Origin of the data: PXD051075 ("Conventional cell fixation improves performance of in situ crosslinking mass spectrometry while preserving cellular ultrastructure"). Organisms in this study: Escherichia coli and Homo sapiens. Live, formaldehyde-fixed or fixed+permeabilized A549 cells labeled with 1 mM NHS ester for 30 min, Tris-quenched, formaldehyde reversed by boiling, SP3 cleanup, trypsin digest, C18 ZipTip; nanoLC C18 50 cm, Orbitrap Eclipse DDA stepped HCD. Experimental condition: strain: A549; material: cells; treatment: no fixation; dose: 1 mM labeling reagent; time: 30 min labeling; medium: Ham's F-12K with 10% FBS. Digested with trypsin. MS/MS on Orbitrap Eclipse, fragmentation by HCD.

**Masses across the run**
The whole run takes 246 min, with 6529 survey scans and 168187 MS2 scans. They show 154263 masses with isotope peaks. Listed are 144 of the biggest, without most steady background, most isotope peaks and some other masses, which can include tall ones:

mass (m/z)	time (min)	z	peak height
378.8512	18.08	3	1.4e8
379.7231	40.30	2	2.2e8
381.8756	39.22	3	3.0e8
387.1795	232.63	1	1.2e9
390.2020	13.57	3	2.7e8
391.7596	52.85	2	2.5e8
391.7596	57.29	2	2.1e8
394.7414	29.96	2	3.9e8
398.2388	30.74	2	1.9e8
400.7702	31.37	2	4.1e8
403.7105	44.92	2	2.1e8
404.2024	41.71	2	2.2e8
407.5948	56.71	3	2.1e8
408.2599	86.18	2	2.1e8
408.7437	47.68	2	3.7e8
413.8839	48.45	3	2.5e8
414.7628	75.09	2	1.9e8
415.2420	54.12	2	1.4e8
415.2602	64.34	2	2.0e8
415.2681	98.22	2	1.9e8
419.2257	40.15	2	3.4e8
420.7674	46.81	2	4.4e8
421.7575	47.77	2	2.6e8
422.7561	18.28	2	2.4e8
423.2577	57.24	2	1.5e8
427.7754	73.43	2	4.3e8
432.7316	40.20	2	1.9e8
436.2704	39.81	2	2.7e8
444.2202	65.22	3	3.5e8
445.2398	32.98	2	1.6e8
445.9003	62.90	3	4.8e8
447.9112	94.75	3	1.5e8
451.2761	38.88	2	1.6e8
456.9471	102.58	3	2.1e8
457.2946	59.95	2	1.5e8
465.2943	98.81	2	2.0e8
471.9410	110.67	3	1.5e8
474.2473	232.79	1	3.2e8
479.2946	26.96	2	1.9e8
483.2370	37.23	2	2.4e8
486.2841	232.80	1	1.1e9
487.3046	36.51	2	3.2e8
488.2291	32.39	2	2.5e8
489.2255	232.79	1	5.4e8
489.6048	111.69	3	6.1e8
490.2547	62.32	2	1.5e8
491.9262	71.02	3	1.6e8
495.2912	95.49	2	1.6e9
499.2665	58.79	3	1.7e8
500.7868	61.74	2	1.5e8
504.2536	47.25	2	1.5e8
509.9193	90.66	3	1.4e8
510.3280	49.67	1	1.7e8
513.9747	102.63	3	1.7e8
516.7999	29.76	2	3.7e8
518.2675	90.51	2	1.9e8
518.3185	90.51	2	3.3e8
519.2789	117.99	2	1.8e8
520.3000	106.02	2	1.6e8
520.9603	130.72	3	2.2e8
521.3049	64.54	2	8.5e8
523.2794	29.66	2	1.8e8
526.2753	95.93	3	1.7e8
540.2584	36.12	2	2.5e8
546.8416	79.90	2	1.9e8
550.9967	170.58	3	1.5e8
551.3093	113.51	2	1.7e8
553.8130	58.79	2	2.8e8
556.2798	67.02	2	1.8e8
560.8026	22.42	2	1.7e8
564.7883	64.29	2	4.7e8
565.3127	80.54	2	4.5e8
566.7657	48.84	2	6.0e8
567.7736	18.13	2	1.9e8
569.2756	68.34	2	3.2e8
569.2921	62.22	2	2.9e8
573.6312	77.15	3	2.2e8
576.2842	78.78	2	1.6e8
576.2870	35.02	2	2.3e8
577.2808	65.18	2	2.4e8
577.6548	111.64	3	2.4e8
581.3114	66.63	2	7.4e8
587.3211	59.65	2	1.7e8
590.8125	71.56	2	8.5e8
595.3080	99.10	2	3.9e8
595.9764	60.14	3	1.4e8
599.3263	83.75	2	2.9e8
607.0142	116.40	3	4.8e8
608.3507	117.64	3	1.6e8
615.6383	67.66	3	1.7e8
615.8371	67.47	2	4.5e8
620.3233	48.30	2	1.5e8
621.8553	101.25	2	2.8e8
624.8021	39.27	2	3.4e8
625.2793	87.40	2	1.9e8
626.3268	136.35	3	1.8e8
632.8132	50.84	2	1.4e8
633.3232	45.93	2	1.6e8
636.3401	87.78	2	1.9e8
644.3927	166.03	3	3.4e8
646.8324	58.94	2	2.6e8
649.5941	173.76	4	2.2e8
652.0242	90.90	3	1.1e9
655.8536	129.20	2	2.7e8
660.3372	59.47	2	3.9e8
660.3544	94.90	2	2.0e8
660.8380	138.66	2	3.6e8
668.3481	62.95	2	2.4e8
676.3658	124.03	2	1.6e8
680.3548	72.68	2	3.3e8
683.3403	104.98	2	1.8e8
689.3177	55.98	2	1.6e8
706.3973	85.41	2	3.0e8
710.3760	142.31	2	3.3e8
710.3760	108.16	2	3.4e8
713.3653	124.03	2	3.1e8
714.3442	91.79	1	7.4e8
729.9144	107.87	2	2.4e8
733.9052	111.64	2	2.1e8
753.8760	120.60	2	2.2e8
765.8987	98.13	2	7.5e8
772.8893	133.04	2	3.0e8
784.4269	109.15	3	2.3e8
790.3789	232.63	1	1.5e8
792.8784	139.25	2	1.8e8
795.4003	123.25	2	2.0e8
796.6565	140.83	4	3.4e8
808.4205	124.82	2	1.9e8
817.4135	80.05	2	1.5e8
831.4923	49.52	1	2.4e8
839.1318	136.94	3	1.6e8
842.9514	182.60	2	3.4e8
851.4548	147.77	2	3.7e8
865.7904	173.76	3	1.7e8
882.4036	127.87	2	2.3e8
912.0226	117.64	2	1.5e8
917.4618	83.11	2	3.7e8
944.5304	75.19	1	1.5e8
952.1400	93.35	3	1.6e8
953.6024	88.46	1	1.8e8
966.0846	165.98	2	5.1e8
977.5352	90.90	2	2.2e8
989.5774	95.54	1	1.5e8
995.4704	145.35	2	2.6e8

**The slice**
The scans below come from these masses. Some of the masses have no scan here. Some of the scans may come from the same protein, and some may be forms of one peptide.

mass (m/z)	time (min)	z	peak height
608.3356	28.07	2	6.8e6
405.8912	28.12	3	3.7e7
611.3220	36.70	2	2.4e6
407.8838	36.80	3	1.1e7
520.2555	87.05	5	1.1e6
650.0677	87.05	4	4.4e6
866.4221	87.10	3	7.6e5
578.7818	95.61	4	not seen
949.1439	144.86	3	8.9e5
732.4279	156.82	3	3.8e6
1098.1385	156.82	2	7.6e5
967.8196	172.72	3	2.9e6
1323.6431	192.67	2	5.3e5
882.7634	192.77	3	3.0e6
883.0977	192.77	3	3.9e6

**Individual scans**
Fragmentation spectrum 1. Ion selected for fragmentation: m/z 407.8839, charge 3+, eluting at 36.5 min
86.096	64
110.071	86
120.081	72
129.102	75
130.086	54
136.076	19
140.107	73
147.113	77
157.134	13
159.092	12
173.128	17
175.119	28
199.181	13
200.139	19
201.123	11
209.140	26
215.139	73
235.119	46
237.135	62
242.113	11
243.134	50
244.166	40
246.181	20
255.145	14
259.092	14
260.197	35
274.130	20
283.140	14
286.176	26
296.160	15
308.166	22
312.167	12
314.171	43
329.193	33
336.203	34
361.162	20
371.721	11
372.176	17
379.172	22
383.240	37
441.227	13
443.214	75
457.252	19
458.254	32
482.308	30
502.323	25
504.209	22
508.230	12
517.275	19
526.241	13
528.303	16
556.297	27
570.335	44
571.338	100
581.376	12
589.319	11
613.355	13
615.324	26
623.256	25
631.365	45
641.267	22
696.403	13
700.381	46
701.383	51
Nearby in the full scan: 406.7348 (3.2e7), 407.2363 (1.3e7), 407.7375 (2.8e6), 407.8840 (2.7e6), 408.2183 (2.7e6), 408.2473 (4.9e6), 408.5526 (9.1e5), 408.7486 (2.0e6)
Explained peaks: {"y1": 147.113, "y2": 246.181, "y3": 383.240, "y4": 482.308, "y5": 581.376, "y6": 696.403, "b2": 235.119, "b4": 379.172, "b5": 526.241, "b6": 641.267, "y1-H2O": 129.102, "y1-NH3": 130.086, "b3-H2O": 274.130, "b4-H2O": 361.162, "b5-H2O": 508.230, "b6-H2O": 623.256, "int(PGS)": 242.113, "int(DVV)": 314.171, "int(VVH)": 336.203, "int(PGSFD)": 504.209, "immonium H": 110.071, "immonium F": 120.081}
Ranked matches: {"HPGSFDVVHVK": "99%"}

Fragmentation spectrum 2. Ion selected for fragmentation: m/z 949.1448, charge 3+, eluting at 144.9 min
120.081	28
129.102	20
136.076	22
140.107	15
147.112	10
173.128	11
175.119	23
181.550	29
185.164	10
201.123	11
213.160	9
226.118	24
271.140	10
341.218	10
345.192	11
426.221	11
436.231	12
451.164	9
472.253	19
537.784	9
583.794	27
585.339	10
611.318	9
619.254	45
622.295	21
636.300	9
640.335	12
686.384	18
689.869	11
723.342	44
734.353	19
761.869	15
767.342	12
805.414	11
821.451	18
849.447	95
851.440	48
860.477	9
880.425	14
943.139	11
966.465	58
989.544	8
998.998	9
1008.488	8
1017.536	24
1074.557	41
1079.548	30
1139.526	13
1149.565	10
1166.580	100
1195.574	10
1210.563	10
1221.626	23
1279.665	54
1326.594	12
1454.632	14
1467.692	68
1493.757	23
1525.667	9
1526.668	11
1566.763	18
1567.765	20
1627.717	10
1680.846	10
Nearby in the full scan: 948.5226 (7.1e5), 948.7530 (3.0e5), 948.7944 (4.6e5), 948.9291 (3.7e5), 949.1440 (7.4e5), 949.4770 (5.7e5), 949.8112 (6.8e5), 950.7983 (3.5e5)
Explained peaks: {"y1": 175.119, "y3": 436.231, "y5": 622.295, "y6": 723.342, "y7": 851.440, "y7++": 426.221, "y8": 966.465, "y9": 1079.548, "y10": 1166.580, "y10++": 583.794, "y11": 1279.665, "y11++": 640.335, "y12++": 689.869, "y13": 1493.757, "y18++": 998.998, "b4": 472.253, "b5": 585.339, "b6": 686.384, "b7": 849.447, "b9": 1017.536, "b10": 1074.557, "b10++": 537.784, "b11": 1221.626, "b11++": 611.318, "b13": 1467.692, "b13++": 734.353, "b14": 1566.763, "b2-NH3++": 120.081, "a7": 821.451, "a9": 989.544, "prec-H2O+++": 943.139, "int(IS-CO)": 173.128, "int(VI-CO)": 185.164, "int(IS)": 201.123, "int(VI)": 213.160, "int(PAG)": 226.118, "int(GFMD)": 451.164, "int(PAGFMD)": 619.254, "immonium Y": 136.076, "b14 M+1": 1567.765}
Ranked matches: {"VRTDITYPAGFMDVISIDKTGENFR": "99%"}

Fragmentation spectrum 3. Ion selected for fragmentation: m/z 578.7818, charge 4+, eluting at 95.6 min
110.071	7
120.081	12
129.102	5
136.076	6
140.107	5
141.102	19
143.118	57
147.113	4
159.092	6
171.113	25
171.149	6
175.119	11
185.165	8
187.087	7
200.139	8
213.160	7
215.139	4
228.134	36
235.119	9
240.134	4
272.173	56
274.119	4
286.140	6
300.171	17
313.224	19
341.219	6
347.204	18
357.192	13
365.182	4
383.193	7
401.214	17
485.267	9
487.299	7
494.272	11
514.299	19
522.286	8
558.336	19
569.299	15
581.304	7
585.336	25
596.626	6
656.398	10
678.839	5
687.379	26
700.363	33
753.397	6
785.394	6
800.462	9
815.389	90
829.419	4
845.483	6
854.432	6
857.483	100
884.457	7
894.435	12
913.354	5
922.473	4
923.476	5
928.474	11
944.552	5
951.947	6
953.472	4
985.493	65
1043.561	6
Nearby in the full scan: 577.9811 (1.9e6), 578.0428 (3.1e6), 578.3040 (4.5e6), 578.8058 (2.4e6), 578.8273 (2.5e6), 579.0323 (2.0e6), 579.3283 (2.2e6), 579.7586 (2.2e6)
Explained peaks: {"y1": 175.119, "y3": 347.204, "y4": 494.272, "y5": 581.304, "b2": 235.119, "b12-H2O++": 678.839, "immonium H": 110.071, "immonium F": 120.081}
Ranked matches: {"HPGSFDVVHVK(+56.03)DAN(+0.98)GNSFATR": "20%", "HPGSFDVVHVK(+56.03)DANGN(+0.98)SFATR": "5%"}

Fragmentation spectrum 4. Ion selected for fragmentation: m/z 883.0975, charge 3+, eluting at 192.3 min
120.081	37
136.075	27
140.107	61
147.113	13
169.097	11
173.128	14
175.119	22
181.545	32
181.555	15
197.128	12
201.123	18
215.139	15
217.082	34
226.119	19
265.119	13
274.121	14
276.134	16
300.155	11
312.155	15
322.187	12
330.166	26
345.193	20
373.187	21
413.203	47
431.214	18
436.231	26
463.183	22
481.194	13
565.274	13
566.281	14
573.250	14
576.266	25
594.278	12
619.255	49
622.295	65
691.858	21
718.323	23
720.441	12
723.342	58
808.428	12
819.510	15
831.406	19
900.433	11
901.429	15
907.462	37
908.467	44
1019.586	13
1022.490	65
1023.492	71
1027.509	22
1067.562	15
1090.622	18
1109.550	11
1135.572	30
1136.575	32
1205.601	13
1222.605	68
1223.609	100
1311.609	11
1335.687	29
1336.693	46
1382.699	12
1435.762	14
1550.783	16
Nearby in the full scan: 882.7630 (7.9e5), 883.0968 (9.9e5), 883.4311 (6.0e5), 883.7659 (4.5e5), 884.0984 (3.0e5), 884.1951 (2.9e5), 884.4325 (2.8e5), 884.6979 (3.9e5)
Against scan 2, the neutral mass is about 198.14 Da lighter. The peaks in common include scan 2's y1, y3, y5 and y6.
Explained peaks: {"y1": 175.119, "y2": 322.187, "y3": 436.231, "y4": 565.274, "y5": 622.295, "y6": 723.342, "y7": 908.467, "y8": 1023.492, "y9": 1136.575, "y10": 1223.609, "y11": 1336.693, "y12": 1435.762, "y13": 1550.783, "y18++": 1027.509, "b2": 217.082, "b3": 330.166, "b4": 431.214, "b5": 594.278, "b12": 1311.609, "y10-H2O": 1205.601, "b3-H2O": 312.155, "b4-H2O": 413.203, "b5-H2O": 576.266, "a5": 566.281, "int(PA)": 169.097, "int(IS-CO)": 173.128, "int(IT-H2O)": 197.128, "int(IS)": 201.123, "int(IT)": 215.139, "int(PAG)": 226.119, "int(TY)": 265.119, "int(AGF)": 276.134, "int(PAGF)": 373.187, "int(PAGFMD)": 619.255, "immonium F": 120.081, "immonium Y": 136.075}
Ranked matches: {"TDITYPAGFMDVISIDK(+57.02)TGENFR": "90%"}

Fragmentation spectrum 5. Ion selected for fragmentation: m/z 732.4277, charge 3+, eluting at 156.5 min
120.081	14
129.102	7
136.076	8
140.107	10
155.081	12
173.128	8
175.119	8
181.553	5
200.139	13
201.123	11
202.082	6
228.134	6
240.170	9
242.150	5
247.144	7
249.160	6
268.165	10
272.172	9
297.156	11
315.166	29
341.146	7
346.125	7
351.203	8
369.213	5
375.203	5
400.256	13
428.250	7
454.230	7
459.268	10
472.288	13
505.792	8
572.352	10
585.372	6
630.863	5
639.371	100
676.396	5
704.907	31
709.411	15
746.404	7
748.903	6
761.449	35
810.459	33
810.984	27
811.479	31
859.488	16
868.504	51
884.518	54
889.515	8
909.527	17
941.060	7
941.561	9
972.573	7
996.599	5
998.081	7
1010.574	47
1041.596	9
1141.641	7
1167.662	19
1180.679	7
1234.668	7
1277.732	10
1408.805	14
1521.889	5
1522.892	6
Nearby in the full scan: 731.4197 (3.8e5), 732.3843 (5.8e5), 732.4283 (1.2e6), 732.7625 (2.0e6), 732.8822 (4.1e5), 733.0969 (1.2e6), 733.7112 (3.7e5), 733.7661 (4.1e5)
Explained peaks: {"y1": 175.119, "y2": 272.172, "y4": 472.288, "y5": 585.372, "y7": 868.504, "y8": 996.599, "y10": 1167.662, "y11++": 676.396, "y12": 1408.805, "y12++": 704.907, "y13": 1521.889, "y13++": 761.449, "y14++": 810.984, "y15++": 884.518, "y16++": 941.060, "y17++": 998.081, "y18++": 1041.596, "b2": 201.123, "b3": 315.166, "b4": 428.250, "y4-NH3++": 228.134, "b3-H2O": 297.156, "a2": 173.128, "a4": 400.256, "int(SN)": 202.082, "int(GK(+56.03))": 242.150, "int(FV)": 247.144, "int(NIF)": 375.203, "immonium F": 120.081, "y14++ M+1": 811.479, "y16++ M+1": 941.561, "y13 M+1": 1522.892}
Ranked matches: {"LSNIFVIGK(+56.03)GNKPWISLPR": "90%"}

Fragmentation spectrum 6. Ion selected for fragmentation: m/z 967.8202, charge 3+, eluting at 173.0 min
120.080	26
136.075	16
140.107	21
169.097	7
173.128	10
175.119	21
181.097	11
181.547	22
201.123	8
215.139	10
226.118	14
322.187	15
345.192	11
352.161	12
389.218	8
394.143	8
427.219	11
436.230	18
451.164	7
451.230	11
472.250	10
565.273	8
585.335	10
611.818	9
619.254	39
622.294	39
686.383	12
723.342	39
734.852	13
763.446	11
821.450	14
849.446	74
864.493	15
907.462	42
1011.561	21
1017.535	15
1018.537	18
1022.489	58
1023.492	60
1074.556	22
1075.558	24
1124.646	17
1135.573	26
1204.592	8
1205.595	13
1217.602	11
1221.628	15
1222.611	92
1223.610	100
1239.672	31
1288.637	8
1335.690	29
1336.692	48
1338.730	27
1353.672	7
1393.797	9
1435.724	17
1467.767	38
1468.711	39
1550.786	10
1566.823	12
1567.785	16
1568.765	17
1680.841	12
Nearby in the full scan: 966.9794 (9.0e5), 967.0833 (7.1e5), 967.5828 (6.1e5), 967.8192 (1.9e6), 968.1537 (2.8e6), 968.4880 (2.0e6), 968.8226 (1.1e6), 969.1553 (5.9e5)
Relative to scan 2, the neutral mass is about 56.03 Da heavier. The peaks in common include that scan's b7, b9, b10, b11, y1, y3, y5 and y6. Shifted by that mass: scan 2's y7 to 907.462, y8 to 1022.489, y9 to 1135.573, y10 to 1222.611, y11 to 1335.690.
Explained peaks: {"y1": 175.119, "y2": 322.187, "y3": 436.230, "y4": 565.273, "y5": 622.294, "y6": 723.342, "y7": 907.462, "y8": 1022.489, "y9": 1135.573, "y10": 1222.611, "y11": 1335.690, "b4": 472.250, "b5": 585.335, "b6": 686.383, "b7": 849.446, "b9": 1017.535, "b10": 1074.556, "b11": 1221.628, "b2-NH3++": 120.080, "b11-NH3": 1204.592, "a7": 821.450, "int(PA)": 169.097, "int(IS-CO)": 173.128, "int(IS)": 201.123, "int(IT)": 215.139, "int(PAG)": 226.118, "int(FMD)": 394.143, "int(GFMD)": 451.164, "int(PAGFMD)": 619.254, "immonium Y": 136.075, "b9 M+1": 1018.537, "y8 M+1": 1023.492, "b10 M+1": 1075.558, "y10 M+1": 1223.610}
Ranked matches: {"VRTDITYPAGFMDVISIDK(+56.03)TGENFR": "90%"}

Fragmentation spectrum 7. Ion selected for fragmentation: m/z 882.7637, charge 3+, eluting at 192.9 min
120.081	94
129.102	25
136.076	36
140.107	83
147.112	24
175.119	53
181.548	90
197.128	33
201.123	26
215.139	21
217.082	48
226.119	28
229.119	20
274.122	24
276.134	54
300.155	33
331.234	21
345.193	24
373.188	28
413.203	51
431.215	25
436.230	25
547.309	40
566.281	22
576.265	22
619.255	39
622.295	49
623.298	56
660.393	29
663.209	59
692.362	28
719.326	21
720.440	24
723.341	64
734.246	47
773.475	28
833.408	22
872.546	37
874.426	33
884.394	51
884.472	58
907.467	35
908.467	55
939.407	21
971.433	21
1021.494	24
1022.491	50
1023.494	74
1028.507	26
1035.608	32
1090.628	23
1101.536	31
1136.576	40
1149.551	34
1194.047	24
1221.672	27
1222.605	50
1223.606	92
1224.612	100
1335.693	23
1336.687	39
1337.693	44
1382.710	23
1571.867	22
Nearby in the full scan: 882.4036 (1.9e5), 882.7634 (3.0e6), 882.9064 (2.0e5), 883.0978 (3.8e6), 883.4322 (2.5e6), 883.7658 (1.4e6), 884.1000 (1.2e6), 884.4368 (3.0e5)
Explained peaks: {"y1": 175.119, "y3": 436.230, "y5": 622.295, "y6": 723.341, "y7": 907.467, "y8": 1022.491, "y10": 1222.605, "y11": 1335.693, "b2": 217.082, "b4": 431.215, "b4-H2O": 413.203, "b5-H2O": 576.265, "int(PAG)": 226.119, "int(AGF)": 276.134, "int(PAGF)": 373.188, "int(PAGFMD)": 619.255, "immonium F": 120.081, "immonium Y": 136.076}
Ranked matches: {"TDITYPAGFMDVISIDK(+56.03)TGENFR": "40%"}

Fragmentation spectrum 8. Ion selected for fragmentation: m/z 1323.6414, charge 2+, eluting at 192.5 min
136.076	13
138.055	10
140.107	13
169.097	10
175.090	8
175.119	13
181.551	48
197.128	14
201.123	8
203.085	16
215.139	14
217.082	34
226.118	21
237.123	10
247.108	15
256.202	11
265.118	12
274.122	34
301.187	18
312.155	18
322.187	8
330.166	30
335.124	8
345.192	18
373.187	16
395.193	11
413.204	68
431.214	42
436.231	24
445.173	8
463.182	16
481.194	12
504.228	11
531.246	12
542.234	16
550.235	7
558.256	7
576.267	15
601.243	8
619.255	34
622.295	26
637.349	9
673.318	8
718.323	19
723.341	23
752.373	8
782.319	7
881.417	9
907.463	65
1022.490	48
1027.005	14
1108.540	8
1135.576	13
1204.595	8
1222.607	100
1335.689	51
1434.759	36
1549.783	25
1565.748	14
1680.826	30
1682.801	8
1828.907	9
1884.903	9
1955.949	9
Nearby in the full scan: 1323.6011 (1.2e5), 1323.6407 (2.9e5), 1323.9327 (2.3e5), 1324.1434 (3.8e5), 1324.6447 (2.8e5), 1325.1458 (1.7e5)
Relative to scan 4, the neutral mass is about 1.00 Da lighter. Recurring here: that scan's b2, b3, b4, y1, y2, y3, y5 and y6. Shifted by that mass: scan 4's y7 to 907.463, y8 to 1022.490, y9 to 1135.576, y10 to 1222.607, y11 to 1335.689.
Explained peaks: {"y1": 175.119, "y2": 322.187, "y3": 436.231, "y5": 622.295, "y6": 723.341, "y7": 907.463, "y8": 1022.490, "y9": 1135.576, "y10": 1222.607, "y11": 1335.689, "y12": 1434.759, "y13": 1549.783, "y14": 1680.826, "y16": 1884.903, "y17": 1955.949, "y18++": 1027.005, "y19++": 1108.540, "b2": 217.082, "b3": 330.166, "b4": 431.214, "y10-H2O": 1204.595, "b3-H2O": 312.155, "b4-H2O": 413.204, "b5-H2O": 576.267, "b6-H2O": 673.318, "int(PA)": 169.097, "int(IT-H2O)": 197.128, "int(IS)": 201.123, "int(IT)": 215.139, "int(PAG)": 226.118, "int(TY-CO)": 237.123, "int(TY-H2O)": 247.108, "int(TY)": 265.118, "int(PAGF)": 373.187, "int(PAGFM)": 504.228, "int(PAGFMD)": 619.255, "immonium Y": 136.076}
Ranked matches: {"TDITYPAGFMDVISIDK(+56.03)TGENFR": "90%"}

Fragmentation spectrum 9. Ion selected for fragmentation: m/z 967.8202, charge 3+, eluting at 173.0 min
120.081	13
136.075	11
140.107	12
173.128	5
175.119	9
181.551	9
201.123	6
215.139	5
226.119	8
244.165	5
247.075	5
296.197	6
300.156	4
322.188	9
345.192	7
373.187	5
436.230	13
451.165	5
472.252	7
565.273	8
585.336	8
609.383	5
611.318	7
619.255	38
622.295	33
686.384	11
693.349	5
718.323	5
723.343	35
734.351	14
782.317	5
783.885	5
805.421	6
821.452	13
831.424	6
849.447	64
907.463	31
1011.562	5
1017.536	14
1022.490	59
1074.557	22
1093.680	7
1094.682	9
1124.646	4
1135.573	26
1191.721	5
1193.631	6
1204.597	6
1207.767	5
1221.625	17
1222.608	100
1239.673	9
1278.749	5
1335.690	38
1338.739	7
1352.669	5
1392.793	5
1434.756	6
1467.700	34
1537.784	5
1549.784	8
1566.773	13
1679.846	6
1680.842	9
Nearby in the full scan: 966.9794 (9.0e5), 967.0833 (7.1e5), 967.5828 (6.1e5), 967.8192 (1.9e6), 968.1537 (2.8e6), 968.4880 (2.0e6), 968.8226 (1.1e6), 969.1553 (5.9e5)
The same precursor as scan 6 and at about the same time. Recurring here: that scan's y4, y5, y6, y7, y8, y9, y10 and y11.
Explained peaks: {"y1": 175.119, "y2": 322.188, "y3": 436.230, "y4": 565.273, "y5": 622.295, "y6": 723.343, "y7": 907.463, "y8": 1022.490, "y9": 1135.573, "y10": 1222.608, "y11": 1335.690, "y12": 1434.756, "y13": 1549.784, "y14": 1680.842, "b4": 472.252, "b5": 585.336, "b6": 686.384, "b7": 849.447, "b9": 1017.536, "b10": 1074.557, "b11": 1221.625, "b11++": 611.318, "b12": 1352.669, "b13": 1467.700, "b13++": 734.351, "b14": 1566.773, "b14++": 783.885, "b15": 1679.846, "b2-NH3++": 120.081, "b11-NH3": 1204.597, "a7": 821.452, "a11": 1193.631, "int(IS-CO)": 173.128, "int(IS)": 201.123, "int(IT)": 215.139, "int(PAG)": 226.119, "int(MD)": 247.075, "int(DK(+56.03))": 300.156, "int(PAGF)": 373.187, "int(GFMD)": 451.165, "int(PAGFMD)": 619.255, "immonium Y": 136.075}
Ranked matches: {"VRTDITYPAGFMDVISIDK(+56.03)TGENFR": "90%"}

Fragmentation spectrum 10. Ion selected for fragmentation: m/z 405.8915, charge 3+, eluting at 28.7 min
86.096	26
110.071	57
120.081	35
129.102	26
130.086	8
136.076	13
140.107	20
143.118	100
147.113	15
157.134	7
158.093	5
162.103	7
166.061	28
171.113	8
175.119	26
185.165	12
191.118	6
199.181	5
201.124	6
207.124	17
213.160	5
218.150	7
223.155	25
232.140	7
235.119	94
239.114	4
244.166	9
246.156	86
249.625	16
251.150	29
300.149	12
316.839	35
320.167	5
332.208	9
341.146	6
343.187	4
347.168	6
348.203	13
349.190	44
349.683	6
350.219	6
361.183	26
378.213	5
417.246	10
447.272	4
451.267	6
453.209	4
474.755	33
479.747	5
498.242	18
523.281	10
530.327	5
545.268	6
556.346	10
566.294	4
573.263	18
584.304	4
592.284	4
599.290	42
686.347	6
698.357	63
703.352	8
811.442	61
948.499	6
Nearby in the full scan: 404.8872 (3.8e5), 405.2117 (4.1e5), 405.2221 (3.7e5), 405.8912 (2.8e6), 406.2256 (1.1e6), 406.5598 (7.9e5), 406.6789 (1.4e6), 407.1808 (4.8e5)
Explained peaks: {"y1": 175.119, "y2": 246.156, "y3": 361.183, "y4": 498.242, "y4++": 249.625, "y5": 599.290, "y5++": 300.149, "y6": 698.357, "y6++": 349.683, "y7": 811.442, "y8": 948.499, "y8++": 474.755, "y8+++": 316.839, "y9++": 523.281, "y9+++": 349.190, "b2": 171.113, "y1-NH3": 158.093, "a2": 143.118, "int(LV-CO)": 185.165, "int(VT)": 201.124, "int(PH-CO)": 207.124, "int(LV)": 213.160, "int(HL-CO)": 223.155, "int(PH)": 235.119, "int(TH)": 239.114, "int(HL)": 251.150, "int(IPH)": 348.203, "int(HLV)": 350.219, "int(PHLV)": 447.272, "int(HLVT)": 451.267, "int(VTHD)": 453.209, "immonium L/I": 86.096, "immonium H": 110.071}
Ranked matches: {"GIPHLVTHDAR": "99%"}

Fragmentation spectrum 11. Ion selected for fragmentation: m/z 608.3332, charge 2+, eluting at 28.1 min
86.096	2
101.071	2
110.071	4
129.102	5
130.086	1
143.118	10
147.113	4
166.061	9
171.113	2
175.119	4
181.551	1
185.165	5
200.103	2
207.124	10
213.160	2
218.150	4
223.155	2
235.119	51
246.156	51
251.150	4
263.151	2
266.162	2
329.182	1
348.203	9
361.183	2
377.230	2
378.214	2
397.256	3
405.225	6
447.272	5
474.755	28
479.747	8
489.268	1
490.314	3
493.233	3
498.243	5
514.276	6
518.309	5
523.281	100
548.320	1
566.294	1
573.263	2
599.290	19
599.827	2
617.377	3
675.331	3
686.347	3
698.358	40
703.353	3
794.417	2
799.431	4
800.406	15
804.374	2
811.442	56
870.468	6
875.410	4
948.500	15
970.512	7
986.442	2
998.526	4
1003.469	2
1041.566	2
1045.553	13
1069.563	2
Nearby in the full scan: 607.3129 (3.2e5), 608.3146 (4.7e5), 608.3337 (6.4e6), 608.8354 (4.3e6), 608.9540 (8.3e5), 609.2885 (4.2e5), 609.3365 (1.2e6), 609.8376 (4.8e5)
The same neutral mass as scan 10, in a different charge state. The peaks in common include that scan's y3, y4, y5, y6, y7, y8, y8++ and y9++.
Explained peaks: {"y1": 175.119, "y2": 246.156, "y3": 361.183, "y4": 498.243, "y5": 599.290, "y6": 698.358, "y7": 811.442, "y8": 948.500, "y8++": 474.755, "y9": 1045.553, "y9++": 523.281, "b2": 171.113, "b4": 405.225, "b5": 518.309, "b6": 617.377, "b9": 970.512, "y7-NH3": 794.417, "y9-H2O++": 514.276, "a2": 143.118, "a4": 377.230, "a5": 490.314, "int(PH-CO)": 207.124, "int(HL-CO)": 223.155, "int(PH)": 235.119, "int(HL)": 251.150, "int(IPH)": 348.203, "int(PHLV)": 447.272, "int(PHLVT)": 548.320, "immonium L/I": 86.096, "immonium H": 110.071}
Ranked matches: {"GIPHLVTHDAR": "99%"}
Likely also present: IVQAEGEAEAAK [z=2] - y1 147.113, b2 213.160, y2 218.150, y5 489.268, y7 675.331, y8 804.374, y9 875.410, y10 1003.469

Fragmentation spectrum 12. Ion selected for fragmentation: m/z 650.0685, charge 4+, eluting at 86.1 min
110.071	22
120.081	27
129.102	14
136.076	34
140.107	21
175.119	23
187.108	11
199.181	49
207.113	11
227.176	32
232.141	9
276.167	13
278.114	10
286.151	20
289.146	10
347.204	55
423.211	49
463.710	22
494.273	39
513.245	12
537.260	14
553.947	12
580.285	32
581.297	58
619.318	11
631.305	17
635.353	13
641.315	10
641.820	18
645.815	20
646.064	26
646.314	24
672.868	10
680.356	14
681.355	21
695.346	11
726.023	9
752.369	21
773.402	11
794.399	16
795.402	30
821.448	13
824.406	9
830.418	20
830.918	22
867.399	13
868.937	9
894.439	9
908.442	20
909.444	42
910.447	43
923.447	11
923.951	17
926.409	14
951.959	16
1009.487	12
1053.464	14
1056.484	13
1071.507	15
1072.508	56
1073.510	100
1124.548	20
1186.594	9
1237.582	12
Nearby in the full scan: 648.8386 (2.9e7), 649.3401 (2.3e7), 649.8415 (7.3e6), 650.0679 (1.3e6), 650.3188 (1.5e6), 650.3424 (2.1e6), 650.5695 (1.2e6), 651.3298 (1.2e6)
Explained peaks: {"y1": 175.119, "y2": 276.167, "y3": 347.204, "y4": 494.273, "y6": 695.346, "y7": 752.369, "y11": 1237.582, "b2": 286.151, "b3": 423.211, "b5++": 289.146, "b8": 926.409, "b8++": 463.710, "b9++": 513.245, "b10": 1124.548, "b11++": 631.305, "b13++": 773.402, "b14++": 830.918, "b16++": 923.447, "b17++": 951.959, "prec-NH3++++": 645.815, "immonium H": 110.071, "immonium F": 120.081, "prec-NH3++++ M+1": 646.064, "prec-NH3++++ M+2": 646.314, "b16++ M+1": 923.951}
Ranked matches: {"ERHPGSFDVVHVK(+57.02)DANGNSFATR": "85%"}

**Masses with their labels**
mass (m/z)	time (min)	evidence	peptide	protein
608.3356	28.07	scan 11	GIPHLVTHDAR	RPS4X (or a close relative)
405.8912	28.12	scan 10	GIPHLVTHDAR	RPS4X (or a close relative)
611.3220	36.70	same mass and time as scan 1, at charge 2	HPGSFDVVHVK	RPS4X (or a close relative)
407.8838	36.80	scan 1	HPGSFDVVHVK	RPS4X (or a close relative)
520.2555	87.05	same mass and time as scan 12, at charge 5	ERHPGSFDVVHVK(+57.02)DANGNSFATR	RPS4X (or a close relative)
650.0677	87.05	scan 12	ERHPGSFDVVHVK(+57.02)DANGNSFATR	RPS4X (or a close relative)
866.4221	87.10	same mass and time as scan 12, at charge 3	ERHPGSFDVVHVK(+57.02)DANGNSFATR	RPS4X (or a close relative)
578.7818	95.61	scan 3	HPGSFDVVHVK(+56.03)DAN(+0.98)GNSFATR (only a guess)	RPS4X (or a close relative), if the peptide is right
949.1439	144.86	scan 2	VRTDITYPAGFMDVISIDKTGENFR	RPS4X
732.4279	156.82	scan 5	LSNIFVIGK(+56.03)GNKPWISLPR	RPS4X
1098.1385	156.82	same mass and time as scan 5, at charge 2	LSNIFVIGK(+56.03)GNKPWISLPR	RPS4X
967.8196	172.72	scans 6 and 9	VRTDITYPAGFMDVISIDK(+56.03)TGENFR	RPS4X
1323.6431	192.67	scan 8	TDITYPAGFMDVISIDK(+56.03)TGENFR	RPS4X
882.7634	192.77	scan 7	TDITYPAGFMDVISIDK(+56.03)TGENFR (only a guess)	RPS4X, if the peptide is right
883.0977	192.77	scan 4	TDITYPAGFMDVISIDK(+57.02)TGENFR	RPS4X

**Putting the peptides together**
- Scans 1, 2, 4, 5, 6, 8, 9, 10, 11 and 12: 6 peptides of Small ribosomal subunit protein eS4, X isoform (RPS4X, P62701). These scans cover residues 76-100, 135-145 and 199-240 of its 263 residues. 3 of the peptides could also come from a close relative. Scans 3 and 7 may belong here too.